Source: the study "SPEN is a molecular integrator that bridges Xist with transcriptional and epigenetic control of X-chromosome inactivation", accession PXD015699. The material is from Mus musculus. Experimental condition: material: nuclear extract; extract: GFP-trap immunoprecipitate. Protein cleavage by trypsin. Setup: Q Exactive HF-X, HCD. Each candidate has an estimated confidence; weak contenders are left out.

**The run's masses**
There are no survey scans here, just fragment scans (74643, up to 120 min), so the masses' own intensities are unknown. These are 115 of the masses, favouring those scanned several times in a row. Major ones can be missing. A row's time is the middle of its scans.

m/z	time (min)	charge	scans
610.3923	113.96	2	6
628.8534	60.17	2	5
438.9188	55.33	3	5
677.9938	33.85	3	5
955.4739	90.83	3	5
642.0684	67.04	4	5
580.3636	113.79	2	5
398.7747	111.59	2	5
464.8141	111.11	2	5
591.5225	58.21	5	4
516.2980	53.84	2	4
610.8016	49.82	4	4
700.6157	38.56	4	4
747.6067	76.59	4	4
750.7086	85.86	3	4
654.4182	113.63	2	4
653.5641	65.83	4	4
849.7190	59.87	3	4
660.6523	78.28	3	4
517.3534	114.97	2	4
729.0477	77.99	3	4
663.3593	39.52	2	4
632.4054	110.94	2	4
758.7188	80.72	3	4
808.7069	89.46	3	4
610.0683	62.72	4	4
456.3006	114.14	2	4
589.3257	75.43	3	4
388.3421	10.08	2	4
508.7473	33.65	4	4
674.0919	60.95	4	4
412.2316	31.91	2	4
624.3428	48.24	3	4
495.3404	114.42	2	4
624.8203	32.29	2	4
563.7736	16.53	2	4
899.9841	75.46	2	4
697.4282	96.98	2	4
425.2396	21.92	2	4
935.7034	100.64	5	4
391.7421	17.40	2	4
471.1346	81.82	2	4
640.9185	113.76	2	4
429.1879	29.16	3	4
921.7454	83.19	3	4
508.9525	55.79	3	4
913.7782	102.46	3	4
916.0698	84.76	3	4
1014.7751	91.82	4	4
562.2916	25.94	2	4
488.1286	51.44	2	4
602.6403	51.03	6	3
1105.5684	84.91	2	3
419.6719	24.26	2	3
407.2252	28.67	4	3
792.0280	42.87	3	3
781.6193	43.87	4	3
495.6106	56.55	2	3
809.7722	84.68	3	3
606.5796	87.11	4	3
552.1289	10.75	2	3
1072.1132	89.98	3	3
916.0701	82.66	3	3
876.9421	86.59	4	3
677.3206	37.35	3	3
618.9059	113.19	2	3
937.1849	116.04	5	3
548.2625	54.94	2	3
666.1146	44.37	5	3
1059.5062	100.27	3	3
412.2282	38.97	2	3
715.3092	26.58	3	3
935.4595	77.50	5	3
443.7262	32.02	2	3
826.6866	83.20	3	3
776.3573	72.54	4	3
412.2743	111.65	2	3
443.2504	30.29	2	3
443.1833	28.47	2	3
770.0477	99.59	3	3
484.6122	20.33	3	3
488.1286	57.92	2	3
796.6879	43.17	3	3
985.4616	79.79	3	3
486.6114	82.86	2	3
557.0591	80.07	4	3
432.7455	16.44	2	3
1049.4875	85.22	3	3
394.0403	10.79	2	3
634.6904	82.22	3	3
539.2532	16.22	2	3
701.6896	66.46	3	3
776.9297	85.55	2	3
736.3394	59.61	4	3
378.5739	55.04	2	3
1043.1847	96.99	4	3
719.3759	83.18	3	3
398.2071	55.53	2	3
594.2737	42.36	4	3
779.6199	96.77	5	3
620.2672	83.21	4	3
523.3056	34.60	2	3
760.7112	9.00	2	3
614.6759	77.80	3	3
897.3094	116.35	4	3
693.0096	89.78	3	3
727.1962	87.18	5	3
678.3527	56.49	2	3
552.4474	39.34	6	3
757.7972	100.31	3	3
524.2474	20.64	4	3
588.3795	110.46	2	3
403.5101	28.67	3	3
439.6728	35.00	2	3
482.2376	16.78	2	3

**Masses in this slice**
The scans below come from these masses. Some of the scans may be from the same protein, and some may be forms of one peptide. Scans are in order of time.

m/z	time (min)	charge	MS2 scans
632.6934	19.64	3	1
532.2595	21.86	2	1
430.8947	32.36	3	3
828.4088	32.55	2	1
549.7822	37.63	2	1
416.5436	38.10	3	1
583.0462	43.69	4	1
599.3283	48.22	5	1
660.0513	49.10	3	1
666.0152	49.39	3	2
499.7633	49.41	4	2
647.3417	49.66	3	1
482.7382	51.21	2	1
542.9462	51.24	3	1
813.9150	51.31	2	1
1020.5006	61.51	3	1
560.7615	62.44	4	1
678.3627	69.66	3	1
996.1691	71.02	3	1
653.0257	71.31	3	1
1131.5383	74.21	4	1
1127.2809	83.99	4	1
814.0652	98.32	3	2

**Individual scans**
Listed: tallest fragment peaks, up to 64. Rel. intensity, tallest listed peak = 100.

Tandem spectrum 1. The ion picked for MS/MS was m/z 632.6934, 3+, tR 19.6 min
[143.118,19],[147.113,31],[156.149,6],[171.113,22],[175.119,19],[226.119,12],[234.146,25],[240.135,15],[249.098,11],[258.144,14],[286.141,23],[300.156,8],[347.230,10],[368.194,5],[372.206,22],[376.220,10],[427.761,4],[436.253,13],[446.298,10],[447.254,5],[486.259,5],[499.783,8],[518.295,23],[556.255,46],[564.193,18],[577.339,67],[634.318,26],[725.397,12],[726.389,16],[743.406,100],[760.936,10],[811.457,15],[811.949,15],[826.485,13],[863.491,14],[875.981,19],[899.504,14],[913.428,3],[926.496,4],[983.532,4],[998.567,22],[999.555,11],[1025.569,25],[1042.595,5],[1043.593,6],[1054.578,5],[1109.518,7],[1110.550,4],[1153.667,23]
Top candidate: VAEIRKEAQKPQAATQK - confident, 99%
Ion assignments: 147.113: y1, 376.220: y3, 447.254: y4, 518.295: y5, 743.406: y7, 372.206: y7++, 436.253: y8++, 999.555: y9, 863.491: y15++, 171.113: b2, 300.156: b3, 826.485: b7, 1025.569: b9, 1153.667: b10, 577.339: b10++, 760.936: b14++, 811.457: b15++, 258.144: y2-NH3, 725.397: y7-H2O, 143.118: a2, 226.119: int PQ, 368.194: int PQAA

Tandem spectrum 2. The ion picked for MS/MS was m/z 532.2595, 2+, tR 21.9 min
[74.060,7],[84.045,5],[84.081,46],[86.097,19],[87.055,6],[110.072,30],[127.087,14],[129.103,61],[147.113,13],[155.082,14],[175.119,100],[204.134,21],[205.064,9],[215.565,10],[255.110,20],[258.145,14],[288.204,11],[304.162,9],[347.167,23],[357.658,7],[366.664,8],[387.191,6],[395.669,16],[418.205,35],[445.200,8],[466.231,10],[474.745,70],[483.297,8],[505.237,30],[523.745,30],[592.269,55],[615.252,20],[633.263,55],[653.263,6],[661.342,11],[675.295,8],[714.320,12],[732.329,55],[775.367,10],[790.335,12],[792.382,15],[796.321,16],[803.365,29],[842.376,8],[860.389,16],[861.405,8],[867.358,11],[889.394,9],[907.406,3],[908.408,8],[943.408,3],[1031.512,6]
Top candidate: DRMSYHVR - confident, 99%
Ion assignments: 175.119: y1, 661.342: y5, 792.382: y6, 474.745: y7++, 790.335: b6, 395.669: b6++, 889.394: b7, 445.200: b7++, 466.231: y7-NH3++, 255.110: b2-NH3, 861.405: a7, 523.745: p-NH3++, 110.072: immonium H

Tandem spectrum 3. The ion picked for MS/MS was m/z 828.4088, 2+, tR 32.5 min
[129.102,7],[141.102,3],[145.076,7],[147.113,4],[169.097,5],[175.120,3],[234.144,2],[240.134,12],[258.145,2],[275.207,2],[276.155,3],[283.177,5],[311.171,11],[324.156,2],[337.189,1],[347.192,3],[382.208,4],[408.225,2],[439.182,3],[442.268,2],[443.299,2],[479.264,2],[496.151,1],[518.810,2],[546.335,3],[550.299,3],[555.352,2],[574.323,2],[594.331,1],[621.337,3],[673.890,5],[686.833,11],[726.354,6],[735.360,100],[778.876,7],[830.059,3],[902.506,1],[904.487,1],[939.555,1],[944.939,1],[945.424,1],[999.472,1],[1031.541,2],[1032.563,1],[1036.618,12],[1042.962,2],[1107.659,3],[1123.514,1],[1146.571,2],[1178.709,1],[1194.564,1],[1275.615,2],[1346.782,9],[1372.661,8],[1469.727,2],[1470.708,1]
Top candidate: VSPPEDEEAKNLAEK - confident, 99%
Ion assignments: 147.113: y1, 276.155: y2, 347.192: y3, 574.323: y5, 902.506: y8, 1031.541: y9, 1146.571: y10, 1275.615: y11, 1372.661: y12, 686.833: y12++, 1469.727: y13, 735.360: y13++, 778.876: y14++, 129.102: y1-H2O, 258.145: y2-H2O, 442.268: y4-H2O, 726.354: y13-H2O++, 169.097: b2-H2O, 324.156: int PPE, 439.182: int PPED

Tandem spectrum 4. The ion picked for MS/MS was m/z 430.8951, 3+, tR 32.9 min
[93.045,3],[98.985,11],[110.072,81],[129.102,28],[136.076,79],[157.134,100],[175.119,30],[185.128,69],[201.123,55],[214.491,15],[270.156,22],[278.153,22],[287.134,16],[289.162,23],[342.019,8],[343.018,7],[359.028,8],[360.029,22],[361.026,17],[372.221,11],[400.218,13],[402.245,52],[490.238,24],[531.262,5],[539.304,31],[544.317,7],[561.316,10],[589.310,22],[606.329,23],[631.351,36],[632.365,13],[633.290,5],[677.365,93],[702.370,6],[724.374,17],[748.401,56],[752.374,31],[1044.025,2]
Top candidate: AFRDVYHLNR - confident, 99%
Ion assignments: 175.119: y1, 289.162: y2, 402.245: y3, 539.304: y4, 270.156: y4++, 702.370: y5, 490.238: b4, 589.310: b5, 752.374: b6, 561.316: a5, 724.374: a6, 110.072: immonium H, 136.076: immonium Y

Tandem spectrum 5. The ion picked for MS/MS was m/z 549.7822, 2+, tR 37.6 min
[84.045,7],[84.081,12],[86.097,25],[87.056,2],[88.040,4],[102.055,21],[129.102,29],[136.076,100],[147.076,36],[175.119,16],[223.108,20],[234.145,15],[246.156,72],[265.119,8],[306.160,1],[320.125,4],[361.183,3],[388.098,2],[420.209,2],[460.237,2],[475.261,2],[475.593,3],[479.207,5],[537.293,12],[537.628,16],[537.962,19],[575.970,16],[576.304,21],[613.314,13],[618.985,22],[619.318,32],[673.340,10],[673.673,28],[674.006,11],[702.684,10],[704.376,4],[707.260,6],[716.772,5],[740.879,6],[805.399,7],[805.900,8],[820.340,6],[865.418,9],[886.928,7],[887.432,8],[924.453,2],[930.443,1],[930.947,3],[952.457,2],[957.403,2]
Top candidate: no reliable match

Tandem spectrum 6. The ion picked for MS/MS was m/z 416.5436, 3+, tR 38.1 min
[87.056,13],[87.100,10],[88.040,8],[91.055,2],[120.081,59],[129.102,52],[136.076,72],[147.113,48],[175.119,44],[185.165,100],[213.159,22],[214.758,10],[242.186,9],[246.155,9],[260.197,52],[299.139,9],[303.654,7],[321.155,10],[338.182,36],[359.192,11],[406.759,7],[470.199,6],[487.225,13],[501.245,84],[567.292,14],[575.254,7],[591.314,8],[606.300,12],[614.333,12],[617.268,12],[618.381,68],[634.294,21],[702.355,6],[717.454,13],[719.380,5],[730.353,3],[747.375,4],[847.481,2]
Top candidate: NSREFLYYR - confident, 99%
Ion assignments: 175.119: y1, 338.182: y2, 501.245: y3, 614.333: y4, 567.292: y8++, 487.225: b4, 634.294: b5, 747.375: b6, 321.155: y2-NH3, 470.199: b4-NH3, 617.268: b5-NH3, 730.353: b6-NH3, 87.056: a1, 606.300: a5, 719.380: a6, 120.081: immonium F, 136.076: immonium Y

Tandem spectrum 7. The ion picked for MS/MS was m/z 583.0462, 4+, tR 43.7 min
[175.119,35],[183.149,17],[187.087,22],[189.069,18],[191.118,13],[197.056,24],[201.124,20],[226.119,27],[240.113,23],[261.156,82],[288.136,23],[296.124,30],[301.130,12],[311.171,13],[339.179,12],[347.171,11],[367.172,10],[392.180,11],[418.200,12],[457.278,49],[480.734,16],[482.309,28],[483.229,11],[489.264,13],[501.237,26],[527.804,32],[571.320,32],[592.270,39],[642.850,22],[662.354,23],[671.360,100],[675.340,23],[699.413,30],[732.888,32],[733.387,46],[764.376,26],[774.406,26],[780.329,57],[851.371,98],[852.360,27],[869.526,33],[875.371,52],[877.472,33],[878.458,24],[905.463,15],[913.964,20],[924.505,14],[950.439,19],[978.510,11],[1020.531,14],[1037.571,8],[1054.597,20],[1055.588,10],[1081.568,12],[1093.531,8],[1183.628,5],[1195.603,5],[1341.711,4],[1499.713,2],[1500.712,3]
Top candidate: MGWKEGEGLGTEGQGIKNPVNK - confident, 99%
Ion assignments: 261.156: y2, 457.278: y4, 571.320: y5, 699.413: y6, 869.526: y8, 1054.597: y10, 527.804: y10++, 642.850: y12++, 1341.711: y13, 671.360: y13++, 913.964: y18++, 189.069: b2, 875.371: b8, 1037.571: y10-NH3, 662.354: y13-H2O++, 311.171: int NPV

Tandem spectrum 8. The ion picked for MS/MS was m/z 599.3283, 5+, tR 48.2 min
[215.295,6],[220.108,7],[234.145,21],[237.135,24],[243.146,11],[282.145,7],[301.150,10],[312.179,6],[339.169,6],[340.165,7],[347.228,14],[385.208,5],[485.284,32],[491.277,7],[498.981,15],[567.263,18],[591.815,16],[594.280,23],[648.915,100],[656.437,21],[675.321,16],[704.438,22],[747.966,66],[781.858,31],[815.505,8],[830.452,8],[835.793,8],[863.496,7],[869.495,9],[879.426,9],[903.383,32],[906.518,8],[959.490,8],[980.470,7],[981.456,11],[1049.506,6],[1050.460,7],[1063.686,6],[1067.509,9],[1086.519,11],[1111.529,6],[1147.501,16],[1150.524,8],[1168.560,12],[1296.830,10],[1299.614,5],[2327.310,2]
Top candidate: AQTSTDSAPRAPPSMPTPSSLKKPLVLSK - probable, 90%
Ion assignments: 234.145: y2, 347.228: y3, 656.437: y6, 1296.830: y12, 648.915: y12++, 747.966: y14++, 498.981: y14+++, 301.150: b3, 1086.519: b11, 675.321: b14-H2O++, 282.145: int PPS, 385.208: int PSSL

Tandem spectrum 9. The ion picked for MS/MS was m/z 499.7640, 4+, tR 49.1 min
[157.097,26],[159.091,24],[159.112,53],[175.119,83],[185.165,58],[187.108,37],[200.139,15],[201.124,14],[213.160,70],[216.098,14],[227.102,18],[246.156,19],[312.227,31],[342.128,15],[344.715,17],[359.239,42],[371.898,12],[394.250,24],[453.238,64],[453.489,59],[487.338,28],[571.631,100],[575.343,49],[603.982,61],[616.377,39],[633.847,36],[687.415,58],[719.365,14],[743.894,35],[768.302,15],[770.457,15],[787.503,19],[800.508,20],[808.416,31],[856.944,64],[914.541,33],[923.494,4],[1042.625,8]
Against scan 3, this peptide measures about 340.22 Da heavier. Moved by the same mass, divided by the ion's charge: scan 3's y1 to 487.338 (y4 here), y2 to 616.377 (y5 here), y3 to 687.415 (y6 here), y5 to 914.541 (y8 here), y12++ to 856.944 (y15++ here).
Top candidate: VSPPEDEEAKNLAEKLAR - confident, 99%
Ion assignments: 175.119: y1, 246.156: y2, 359.239: y3, 487.338: y4, 616.377: y5, 687.415: y6, 914.541: y8, 371.898: y10+++, 743.894: y13++, 808.416: y14++, 856.944: y15++, 571.631: y15+++, 603.982: y16+++, 453.238: y16++++, 187.108: b2, 159.112: a2, 200.139: int AK, 227.102: int PE, 342.128: int PED, 453.489: y16++++ isotope

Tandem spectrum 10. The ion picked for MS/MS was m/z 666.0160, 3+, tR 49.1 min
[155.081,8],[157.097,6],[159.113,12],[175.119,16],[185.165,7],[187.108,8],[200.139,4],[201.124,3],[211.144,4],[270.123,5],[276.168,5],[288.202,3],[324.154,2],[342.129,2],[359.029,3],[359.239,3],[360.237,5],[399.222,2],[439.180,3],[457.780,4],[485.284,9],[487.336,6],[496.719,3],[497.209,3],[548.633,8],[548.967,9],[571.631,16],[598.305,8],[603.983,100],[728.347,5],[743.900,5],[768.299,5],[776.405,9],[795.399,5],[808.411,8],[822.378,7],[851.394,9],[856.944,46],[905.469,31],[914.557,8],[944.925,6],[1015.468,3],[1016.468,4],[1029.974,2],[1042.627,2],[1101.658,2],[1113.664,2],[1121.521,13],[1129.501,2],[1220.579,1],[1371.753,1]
The same neutral mass as scan 9, in a different charge state and at about the same time. The peaks in common include scan 9's y3, y4, y8, y13++, y14++, y15++, y15+++ and y16+++.
Top candidate: VSPPEDEEAKNLAEKLAR - confident, 99%
Ion assignments: 175.119: y1, 359.239: y3, 487.336: y4, 914.557: y8, 457.780: y8++, 1042.627: y9, 1113.664: y10, 1371.753: y12, 743.900: y13++, 808.411: y14++, 856.944: y15++, 571.631: y15+++, 905.469: y16++, 603.983: y16+++, 187.108: b2, 159.113: a2, 324.154: int PPE, 342.129: int PED, 439.180: int PPED

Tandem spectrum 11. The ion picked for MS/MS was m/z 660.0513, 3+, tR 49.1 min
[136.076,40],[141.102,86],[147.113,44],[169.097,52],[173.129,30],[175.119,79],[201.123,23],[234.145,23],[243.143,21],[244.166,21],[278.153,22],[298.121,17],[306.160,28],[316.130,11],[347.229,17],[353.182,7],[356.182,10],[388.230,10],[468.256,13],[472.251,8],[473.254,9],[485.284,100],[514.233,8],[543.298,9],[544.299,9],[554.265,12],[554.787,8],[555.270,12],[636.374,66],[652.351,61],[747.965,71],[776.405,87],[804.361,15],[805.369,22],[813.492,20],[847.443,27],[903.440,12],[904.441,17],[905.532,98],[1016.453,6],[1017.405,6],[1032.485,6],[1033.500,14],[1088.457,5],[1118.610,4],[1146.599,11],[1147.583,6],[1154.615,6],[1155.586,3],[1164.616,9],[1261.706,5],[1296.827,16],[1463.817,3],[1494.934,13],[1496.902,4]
Relative to scan 8, this peptide measures about 1014.47 Da lighter. Shared peaks include that scan's y2, y3, y12 and y14++.
Top candidate: APPSMPTPSSLKKPLVLSK - probable, 90%
Ion assignments: 147.113: y1, 234.145: y2, 347.229: y3, 1296.827: y12, 1494.934: y14, 747.965: y14++, 813.492: y15++, 905.532: y17++, 636.374: y18+++, 169.097: b2, 353.182: b4, 141.102: a2, 514.233: int PSMPT

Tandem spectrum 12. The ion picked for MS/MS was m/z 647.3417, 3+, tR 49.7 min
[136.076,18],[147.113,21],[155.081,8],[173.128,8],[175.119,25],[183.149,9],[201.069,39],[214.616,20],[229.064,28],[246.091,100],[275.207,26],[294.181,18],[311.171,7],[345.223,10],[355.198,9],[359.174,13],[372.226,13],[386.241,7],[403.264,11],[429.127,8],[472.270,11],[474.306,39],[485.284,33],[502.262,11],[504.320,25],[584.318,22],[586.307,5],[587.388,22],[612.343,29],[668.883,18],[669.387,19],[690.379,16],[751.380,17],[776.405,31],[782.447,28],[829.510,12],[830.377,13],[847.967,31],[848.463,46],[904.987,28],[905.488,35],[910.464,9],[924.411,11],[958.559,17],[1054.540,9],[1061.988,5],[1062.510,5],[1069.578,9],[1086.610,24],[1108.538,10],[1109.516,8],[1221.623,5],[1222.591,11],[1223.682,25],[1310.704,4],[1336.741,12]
Top candidate: MNMNILHQEELIAQKK - confident, 99%
Ion assignments: 147.113: y1, 275.207: y2, 403.264: y3, 474.306: y4, 587.388: y5, 829.510: y7, 958.559: y8, 1086.610: y9, 1223.682: y10, 612.343: y10++, 1336.741: y11, 668.883: y11++, 782.447: y13++, 847.967: y14++, 904.987: y15++, 246.091: b2, 386.241: y3-NH3, 1069.578: y9-NH3, 229.064: b2-NH3, 359.174: int MNI, 669.387: y11++ isotope, 848.463: y14++ isotope, 905.488: y15++ isotope

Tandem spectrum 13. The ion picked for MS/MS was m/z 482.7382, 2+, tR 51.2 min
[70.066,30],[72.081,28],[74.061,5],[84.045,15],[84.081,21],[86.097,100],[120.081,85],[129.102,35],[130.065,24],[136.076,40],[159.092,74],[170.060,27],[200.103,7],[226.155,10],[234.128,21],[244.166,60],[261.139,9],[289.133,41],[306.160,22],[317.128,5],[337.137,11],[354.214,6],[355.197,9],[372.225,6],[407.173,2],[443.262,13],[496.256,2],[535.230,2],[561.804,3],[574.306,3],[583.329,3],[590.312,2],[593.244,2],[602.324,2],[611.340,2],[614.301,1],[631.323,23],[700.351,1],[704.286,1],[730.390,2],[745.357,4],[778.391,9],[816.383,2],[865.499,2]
Top candidate: WFGMAQPK - confident, 99%
Ion assignments: 244.166: y2, 372.225: y3, 443.262: y4, 574.306: y5, 631.323: y6, 778.391: y7, 129.102: y1-H2O, 226.155: y2-H2O, 354.214: y3-H2O, 355.197: y3-NH3, 614.301: y6-NH3, 704.286: b6-NH3, 306.160: a2, 200.103: int AQ, 407.173: int FGMA, 70.066: immonium P, 84.045: immonium Q-NH3, 84.081: immonium K-NH3, 120.081: immonium F, 159.092: immonium W

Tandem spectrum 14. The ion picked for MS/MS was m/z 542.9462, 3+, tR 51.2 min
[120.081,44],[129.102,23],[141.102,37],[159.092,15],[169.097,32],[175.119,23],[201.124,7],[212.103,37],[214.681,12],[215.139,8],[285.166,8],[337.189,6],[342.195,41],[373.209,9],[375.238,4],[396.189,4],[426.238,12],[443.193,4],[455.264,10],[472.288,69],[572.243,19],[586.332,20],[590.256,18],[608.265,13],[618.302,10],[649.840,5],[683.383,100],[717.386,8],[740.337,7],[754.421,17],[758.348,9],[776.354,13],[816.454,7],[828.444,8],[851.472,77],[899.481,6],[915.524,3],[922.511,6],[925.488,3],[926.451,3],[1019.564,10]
Top candidate: AGSTGSFPAPAPNPSLR - confident, 99%
Ion assignments: 175.119: y1, 375.238: y3, 472.288: y4, 586.332: y5, 683.383: y6, 342.195: y6++, 754.421: y7, 851.472: y8, 426.238: y8++, 922.511: y9, 1019.564: y10, 608.265: b7, 776.354: b9, 455.264: y4-NH3, 443.193: b6-H2O, 590.256: b7-H2O, 758.348: b9-H2O, 141.102: int PA-CO, 169.097: int PA, 201.124: int SL, 212.103: int PN, 337.189: int PAPA, 396.189: int PNPS, 120.081: immonium F

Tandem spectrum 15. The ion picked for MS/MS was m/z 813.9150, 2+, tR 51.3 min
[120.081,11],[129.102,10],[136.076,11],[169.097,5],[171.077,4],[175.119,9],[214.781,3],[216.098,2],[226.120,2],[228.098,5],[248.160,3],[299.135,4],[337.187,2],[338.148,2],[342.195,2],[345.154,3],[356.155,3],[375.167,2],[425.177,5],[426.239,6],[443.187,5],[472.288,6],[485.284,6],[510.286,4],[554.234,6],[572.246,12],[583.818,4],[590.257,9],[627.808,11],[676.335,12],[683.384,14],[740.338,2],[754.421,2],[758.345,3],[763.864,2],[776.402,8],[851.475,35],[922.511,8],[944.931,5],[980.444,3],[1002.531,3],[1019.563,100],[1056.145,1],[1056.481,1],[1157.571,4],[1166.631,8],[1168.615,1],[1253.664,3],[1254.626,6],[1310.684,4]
Same neutral mass as scan 14, at another charge and at about the same time. The peaks in common include that scan's y1, y4, y6, y7, y8, y8++, y9 and y10.
Top candidate: AGSTGSFPAPAPNPSLR - confident, 99%
Ion assignments: 175.119: y1, 472.288: y4, 683.384: y6, 754.421: y7, 851.475: y8, 426.239: y8++, 922.511: y9, 1019.563: y10, 510.286: y10++, 1166.631: y11, 583.818: y11++, 1253.664: y12, 1310.684: y13, 216.098: b3, 1002.531: y10-NH3, 299.135: b4-H2O, 356.155: b5-H2O, 443.187: b6-H2O, 590.257: b7-H2O, 758.345: b9-H2O, 169.097: int PA, 337.187: int PAPA, 120.081: immonium F

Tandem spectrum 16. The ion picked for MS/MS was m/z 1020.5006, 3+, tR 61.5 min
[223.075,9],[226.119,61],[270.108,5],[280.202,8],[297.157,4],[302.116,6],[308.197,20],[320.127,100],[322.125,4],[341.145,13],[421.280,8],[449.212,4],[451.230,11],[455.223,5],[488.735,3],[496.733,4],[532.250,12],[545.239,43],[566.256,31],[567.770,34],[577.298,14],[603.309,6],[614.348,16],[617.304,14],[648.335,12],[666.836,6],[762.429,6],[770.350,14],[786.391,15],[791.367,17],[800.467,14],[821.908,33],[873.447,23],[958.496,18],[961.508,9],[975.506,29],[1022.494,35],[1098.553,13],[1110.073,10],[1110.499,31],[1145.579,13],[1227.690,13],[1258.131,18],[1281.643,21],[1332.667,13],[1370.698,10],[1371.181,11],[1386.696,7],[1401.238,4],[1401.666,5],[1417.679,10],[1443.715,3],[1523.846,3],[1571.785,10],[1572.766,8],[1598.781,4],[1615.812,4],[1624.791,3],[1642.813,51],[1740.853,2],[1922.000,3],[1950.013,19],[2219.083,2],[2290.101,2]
Top candidate: TPAQLAGHMQTHLGGAAPPIPGDAPQPQPTC - probable, 90%
Ion assignments: 223.075: y2, 320.127: y3, 545.239: y5, 770.350: y7, 1110.499: y11, 1417.679: y14, 1386.696: b13, 1443.715: b14, 1571.785: b16, 786.391: b16++, 1642.813: b17, 821.908: b17++, 1950.013: b20, 975.506: b20++, 2219.083: b23, 1145.579: b24++, 1258.131: b26++, 1370.698: b28++, 302.116: y3-H2O, 1598.781: y17-H2O, 1624.791: b17-H2O, 1922.000: a20, 226.119: int PQ, 270.108: int PGD, 297.157: int PAQ, 308.197: int PPI, 341.145: int PGDA, 451.230: int PQPQ, 566.256: int PGDAPQ, 577.298: int PPIPGD

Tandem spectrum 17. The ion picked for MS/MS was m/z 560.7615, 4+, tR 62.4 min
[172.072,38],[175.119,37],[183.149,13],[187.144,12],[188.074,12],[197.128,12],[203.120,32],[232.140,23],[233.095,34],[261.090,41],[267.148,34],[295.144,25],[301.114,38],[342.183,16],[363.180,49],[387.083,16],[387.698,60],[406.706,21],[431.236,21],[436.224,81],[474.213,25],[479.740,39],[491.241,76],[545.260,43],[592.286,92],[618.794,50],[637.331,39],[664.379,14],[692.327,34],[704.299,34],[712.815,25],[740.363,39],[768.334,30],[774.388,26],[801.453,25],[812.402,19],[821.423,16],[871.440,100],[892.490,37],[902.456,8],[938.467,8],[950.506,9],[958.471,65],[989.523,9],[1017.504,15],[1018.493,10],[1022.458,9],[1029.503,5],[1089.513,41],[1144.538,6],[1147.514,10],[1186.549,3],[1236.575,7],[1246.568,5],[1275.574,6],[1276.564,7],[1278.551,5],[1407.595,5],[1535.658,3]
Top candidate: MEMDKTREWAEQLTQMGR - confident, 99%
Ion assignments: 175.119: y1, 232.140: y2, 363.180: y3, 491.241: y4, 592.286: y5, 261.090: b2, 1278.551: b10, 1407.595: b11, 704.299: b11++, 1535.658: b12, 768.334: b12++, 474.213: y4-NH3, 233.095: a2

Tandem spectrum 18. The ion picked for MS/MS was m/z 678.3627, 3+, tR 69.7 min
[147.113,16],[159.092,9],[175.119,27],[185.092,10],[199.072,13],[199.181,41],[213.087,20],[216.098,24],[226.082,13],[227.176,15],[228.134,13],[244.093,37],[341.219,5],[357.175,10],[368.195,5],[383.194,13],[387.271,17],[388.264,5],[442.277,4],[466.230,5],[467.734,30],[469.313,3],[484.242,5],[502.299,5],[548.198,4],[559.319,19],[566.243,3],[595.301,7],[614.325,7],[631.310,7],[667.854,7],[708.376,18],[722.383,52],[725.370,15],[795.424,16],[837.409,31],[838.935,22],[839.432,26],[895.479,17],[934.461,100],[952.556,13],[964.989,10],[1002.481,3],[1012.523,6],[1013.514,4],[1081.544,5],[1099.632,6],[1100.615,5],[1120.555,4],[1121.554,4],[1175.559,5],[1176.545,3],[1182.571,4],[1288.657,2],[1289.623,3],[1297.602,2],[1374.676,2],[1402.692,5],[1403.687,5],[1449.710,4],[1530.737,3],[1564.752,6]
Top candidate: LINKPGLDTFPDYGDVLR - confident, 99%
Ion assignments: 175.119: y1, 387.271: y3, 502.299: y4, 559.319: y5, 722.383: y6, 837.409: y7, 934.461: y8, 467.734: y8++, 1182.571: y10, 1297.602: y11, 1564.752: y14, 227.176: b2, 341.219: b3, 469.313: b4, 952.556: b9, 1449.710: y13-H2O, 199.181: a2, 185.092: int PD-CO, 213.087: int PD, 228.134: int IN, 383.194: int PGLD, 484.242: int PGLDT, 548.198: int PDYGD, 631.310: int PGLDTF

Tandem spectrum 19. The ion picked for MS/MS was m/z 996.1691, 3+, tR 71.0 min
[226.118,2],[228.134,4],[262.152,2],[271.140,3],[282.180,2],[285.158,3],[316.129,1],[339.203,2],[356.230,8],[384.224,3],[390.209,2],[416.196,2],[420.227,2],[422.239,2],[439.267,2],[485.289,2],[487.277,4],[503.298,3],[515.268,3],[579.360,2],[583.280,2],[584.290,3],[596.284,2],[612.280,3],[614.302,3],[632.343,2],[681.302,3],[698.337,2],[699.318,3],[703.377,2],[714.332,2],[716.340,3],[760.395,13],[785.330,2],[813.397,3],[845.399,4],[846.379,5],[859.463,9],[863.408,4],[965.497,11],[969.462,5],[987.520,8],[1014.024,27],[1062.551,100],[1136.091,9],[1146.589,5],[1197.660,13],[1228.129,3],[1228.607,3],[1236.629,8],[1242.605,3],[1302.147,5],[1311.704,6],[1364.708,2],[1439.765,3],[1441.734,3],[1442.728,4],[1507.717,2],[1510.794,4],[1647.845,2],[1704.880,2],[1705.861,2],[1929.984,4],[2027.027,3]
Top candidate: GVGGLMNSFPPPQGHAQNPLQVGAELQSR - confident, 99%
Ion assignments: 262.152: y2, 390.209: y3, 503.298: y4, 632.343: y5, 703.377: y6, 760.395: y7, 859.463: y8, 987.520: y9, 1197.660: y11, 1311.704: y12, 1439.765: y13, 1510.794: y14, 1647.845: y15, 1704.880: y16, 1929.984: y18, 965.497: y18++, 2027.027: y19, 1014.024: y19++, 1062.551: y20++, 1136.091: y21++, 1236.629: y23++, 1302.147: y24++, 271.140: b4, 384.224: b5, 515.268: b6, 716.340: b8, 863.408: b9, 1242.605: b25++, 485.289: y4-H2O, 1228.129: y23-NH3++, 612.280: b7-NH3, 698.337: b8-H2O, 699.318: b8-NH3, 845.399: b9-H2O, 846.379: b9-NH3, 356.230: a5, 226.118: int PQ, 228.134: int QV, 285.158: int QVG, 339.203: int PLQ, 416.196: int GLMN, 420.227: int PPPQ, 614.302: int PPPQGH

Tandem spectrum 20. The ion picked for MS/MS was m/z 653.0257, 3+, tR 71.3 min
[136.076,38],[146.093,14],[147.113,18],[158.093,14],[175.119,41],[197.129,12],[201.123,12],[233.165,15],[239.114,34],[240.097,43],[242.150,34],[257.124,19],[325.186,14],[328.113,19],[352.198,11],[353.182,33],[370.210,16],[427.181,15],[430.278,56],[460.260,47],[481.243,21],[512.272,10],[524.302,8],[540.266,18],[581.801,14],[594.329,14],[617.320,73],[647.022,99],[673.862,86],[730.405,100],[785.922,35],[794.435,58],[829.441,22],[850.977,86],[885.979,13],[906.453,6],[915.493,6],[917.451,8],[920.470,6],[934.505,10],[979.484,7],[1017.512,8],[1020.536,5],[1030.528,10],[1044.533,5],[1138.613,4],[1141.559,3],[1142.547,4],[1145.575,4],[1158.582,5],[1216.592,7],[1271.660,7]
Top candidate: QQLQLLAQDAFRDVGVR - confident, 99%
Ion assignments: 175.119: y1, 430.278: y4, 460.260: y8++, 581.801: y10++, 617.320: y11++, 673.862: y12++, 730.405: y13++, 794.435: y14++, 850.977: y15++, 257.124: b2, 370.210: b3, 158.093: y1-NH3, 1017.512: y9-NH3, 1145.575: y10-NH3, 785.922: y14-NH3++, 239.114: b2-H2O, 240.097: b2-NH3, 352.198: b3-H2O, 353.182: b3-NH3, 481.243: b4-NH3, 594.329: b5-NH3, 647.022: p-H2O+++, 242.150: int QL

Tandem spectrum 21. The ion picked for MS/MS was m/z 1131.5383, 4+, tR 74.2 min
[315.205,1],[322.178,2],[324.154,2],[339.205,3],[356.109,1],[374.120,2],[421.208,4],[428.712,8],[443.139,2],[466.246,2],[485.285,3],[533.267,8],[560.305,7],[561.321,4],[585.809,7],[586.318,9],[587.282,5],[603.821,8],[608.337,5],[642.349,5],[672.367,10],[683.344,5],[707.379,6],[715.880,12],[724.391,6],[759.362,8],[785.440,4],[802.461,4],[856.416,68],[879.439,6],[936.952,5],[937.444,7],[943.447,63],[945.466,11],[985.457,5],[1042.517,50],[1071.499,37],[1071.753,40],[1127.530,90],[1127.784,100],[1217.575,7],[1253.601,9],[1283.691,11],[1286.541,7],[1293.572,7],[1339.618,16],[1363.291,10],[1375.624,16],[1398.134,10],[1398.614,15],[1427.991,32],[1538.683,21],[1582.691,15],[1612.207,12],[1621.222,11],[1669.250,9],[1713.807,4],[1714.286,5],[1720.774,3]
Top candidate: QLPVAHRPSVFQSPDDDEEEDYEQWLEIKVSPPEGAETR - probable, 90%
Ion assignments: 533.267: y5, 759.362: y7, 856.416: y8, 428.712: y8++, 943.447: y9, 1042.517: y10, 585.809: y11++, 1283.691: y12, 642.349: y12++, 1538.683: y26++, 1427.991: y37+++, 339.205: b3, 802.461: b7, 724.391: b13++, 945.466: b17++, 322.178: b3-NH3, 785.440: b7-NH3, 608.337: b11-NH3++, 672.367: b12-NH3++, 715.880: b13-NH3++, 879.439: b16-NH3++, 936.952: b17-NH3++, 1612.207: b27-NH3++, 315.205: int KVS, 324.154: int PPE, 356.109: int DEE-H2O, 374.120: int DEE, 443.139: int PDDD, 561.321: int PVAHR

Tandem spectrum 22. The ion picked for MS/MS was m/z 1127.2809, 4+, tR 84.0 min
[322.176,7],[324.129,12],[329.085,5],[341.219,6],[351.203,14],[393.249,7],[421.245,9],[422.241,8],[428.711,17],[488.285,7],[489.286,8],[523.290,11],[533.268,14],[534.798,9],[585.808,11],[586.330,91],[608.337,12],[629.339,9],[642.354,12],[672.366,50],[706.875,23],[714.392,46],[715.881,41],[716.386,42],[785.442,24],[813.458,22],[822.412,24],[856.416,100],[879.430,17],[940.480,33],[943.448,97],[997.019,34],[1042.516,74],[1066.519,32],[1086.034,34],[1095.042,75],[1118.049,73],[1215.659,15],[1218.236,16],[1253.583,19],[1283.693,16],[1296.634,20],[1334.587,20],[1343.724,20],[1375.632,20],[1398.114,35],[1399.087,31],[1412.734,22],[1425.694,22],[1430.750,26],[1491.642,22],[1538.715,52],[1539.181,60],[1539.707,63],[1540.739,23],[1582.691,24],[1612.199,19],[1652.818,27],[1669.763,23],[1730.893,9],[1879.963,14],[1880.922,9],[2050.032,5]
Compared with scan 21, this peptide measures about 17.03 Da lighter. Shared peaks include that scan's y5, y8, y8++, y9, y10, y11++, y12 and y12++. Moved by the same mass, divided by the ion's charge: that scan's b3 to 322.176, b7 to 785.442, b13++ to 715.881.
Top candidate: [Gln->pyro-Glu]-QLPVAHRPSVFQSPDDDEEEDYEQWLEIKVSPPEGAETR - probable, 90%
Ion assignments: 533.268: y5, 856.416: y8, 428.711: y8++, 943.448: y9, 1042.516: y10, 585.808: y11++, 1283.693: y12, 642.354: y12++, 1412.734: y13, 706.875: y13++, 322.176: b3, 421.245: b4, 629.339: b6, 785.442: b7, 534.798: b10++, 1215.659: b11, 608.337: b11++, 1343.724: b12, 672.366: b12++, 1430.750: b13, 715.881: b13++, 879.430: b16++, 1398.114: b24++, 1612.199: b27++, 1539.181: b26-NH3++, 393.249: a4, 716.386: b13++ isotope

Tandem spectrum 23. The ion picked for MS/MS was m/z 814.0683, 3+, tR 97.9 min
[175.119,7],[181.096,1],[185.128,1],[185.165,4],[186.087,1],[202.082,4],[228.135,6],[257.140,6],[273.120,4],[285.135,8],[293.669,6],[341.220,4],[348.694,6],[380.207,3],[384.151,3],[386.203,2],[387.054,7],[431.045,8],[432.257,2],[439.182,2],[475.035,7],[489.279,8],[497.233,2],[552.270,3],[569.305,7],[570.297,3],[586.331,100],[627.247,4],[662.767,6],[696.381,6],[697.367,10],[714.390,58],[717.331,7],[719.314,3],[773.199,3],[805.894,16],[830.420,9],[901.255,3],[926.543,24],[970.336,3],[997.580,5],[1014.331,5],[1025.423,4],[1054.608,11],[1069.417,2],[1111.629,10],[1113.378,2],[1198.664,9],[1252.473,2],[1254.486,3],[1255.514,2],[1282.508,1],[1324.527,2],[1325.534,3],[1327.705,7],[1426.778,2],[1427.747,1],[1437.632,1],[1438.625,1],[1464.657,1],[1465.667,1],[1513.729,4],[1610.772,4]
Top candidate: HFIGDFLPPDELEKFMETFK - possible, 60%
Ion assignments: 1513.729: y12, 1610.772: y13, 805.894: y13++, 285.135: b2, 717.331: b6, 830.420: b7, 380.207: b3-H2O, 257.140: a2

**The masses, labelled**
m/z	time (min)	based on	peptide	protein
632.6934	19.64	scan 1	VAEIRKEAQKPQAATQK	Sugp1
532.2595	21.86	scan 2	DRMSYHVR	Maz (or a close relative)
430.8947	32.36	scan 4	AFRDVYHLNR	Maz
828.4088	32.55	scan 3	VSPPEDEEAKNLAEK	Sugp1
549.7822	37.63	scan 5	unlabelled	-
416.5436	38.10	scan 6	NSREFLYYR	Sugp1
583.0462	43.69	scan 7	MGWKEGEGLGTEGQGIKNPVNK	Sugp1
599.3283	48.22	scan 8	AQTSTDSAPRAPPSMPTPSSLKKPLVLSK	Sugp1
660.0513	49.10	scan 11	APPSMPTPSSLKKPLVLSK	Sugp1
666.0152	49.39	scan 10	VSPPEDEEAKNLAEKLAR	Sugp1
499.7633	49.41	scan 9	VSPPEDEEAKNLAEKLAR	Sugp1
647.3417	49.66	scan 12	MNMNILHQEELIAQKK	Sugp1
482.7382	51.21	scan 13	WFGMAQPK	Sugp1
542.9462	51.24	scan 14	AGSTGSFPAPAPNPSLR	Sugp1
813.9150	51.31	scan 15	AGSTGSFPAPAPNPSLR	Sugp1
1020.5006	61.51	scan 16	TPAQLAGHMQTHLGGAAPPIPGDAPQPQPTC	Maz
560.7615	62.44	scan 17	MEMDKTREWAEQLTQMGR	Sugp1
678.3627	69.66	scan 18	LINKPGLDTFPDYGDVLR	Daxx
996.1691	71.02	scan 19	GVGGLMNSFPPPQGHAQNPLQVGAELQSR	Maz
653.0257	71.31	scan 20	QQLQLLAQDAFRDVGVR	Daxx
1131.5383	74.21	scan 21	QLPVAHRPSVFQSPDDDEEEDYEQWLEIKVSPPEGAETR	Sugp1
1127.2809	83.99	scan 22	[Gln->pyro-Glu]-QLPVAHRPSVFQSPDDDEEEDYEQWLEIKVSPPEGAETR	Sugp1
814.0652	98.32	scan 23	HFIGDFLPPDELEKFMETFK (uncertain)	Sugp1, if the peptide is right

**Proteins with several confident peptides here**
- Scans 1, 3, 6, 7, 8, 9, 10, 11, 12, 13, 14, 15, 17, 21 and 22: 12 peptides of SURP and G-patch domain-containing protein 1 (Sugp1, Q8CH02). These scans cover residues 17-24, 28-43, 98-126, 147-185, 223-231, 234-268, 317-333, 501-518 and 571-592 of its 643 residues. Scan 23 may belong here too.
- Scans 2, 4, 16 and 19: 4 peptides of Myc-associated zinc finger protein (Maz, A0A0U1RNL9). These scans cover residues 23-51, 287-296, 320-327 and 463-493 of its 493 residues. 1 of the peptides could also come from a close relative.
- Scans 18 and 20: 2 peptides of Death domain-associated protein 6 (Daxx, O35613). These scans cover residues 280-297 and 313-329 of its 739 residues.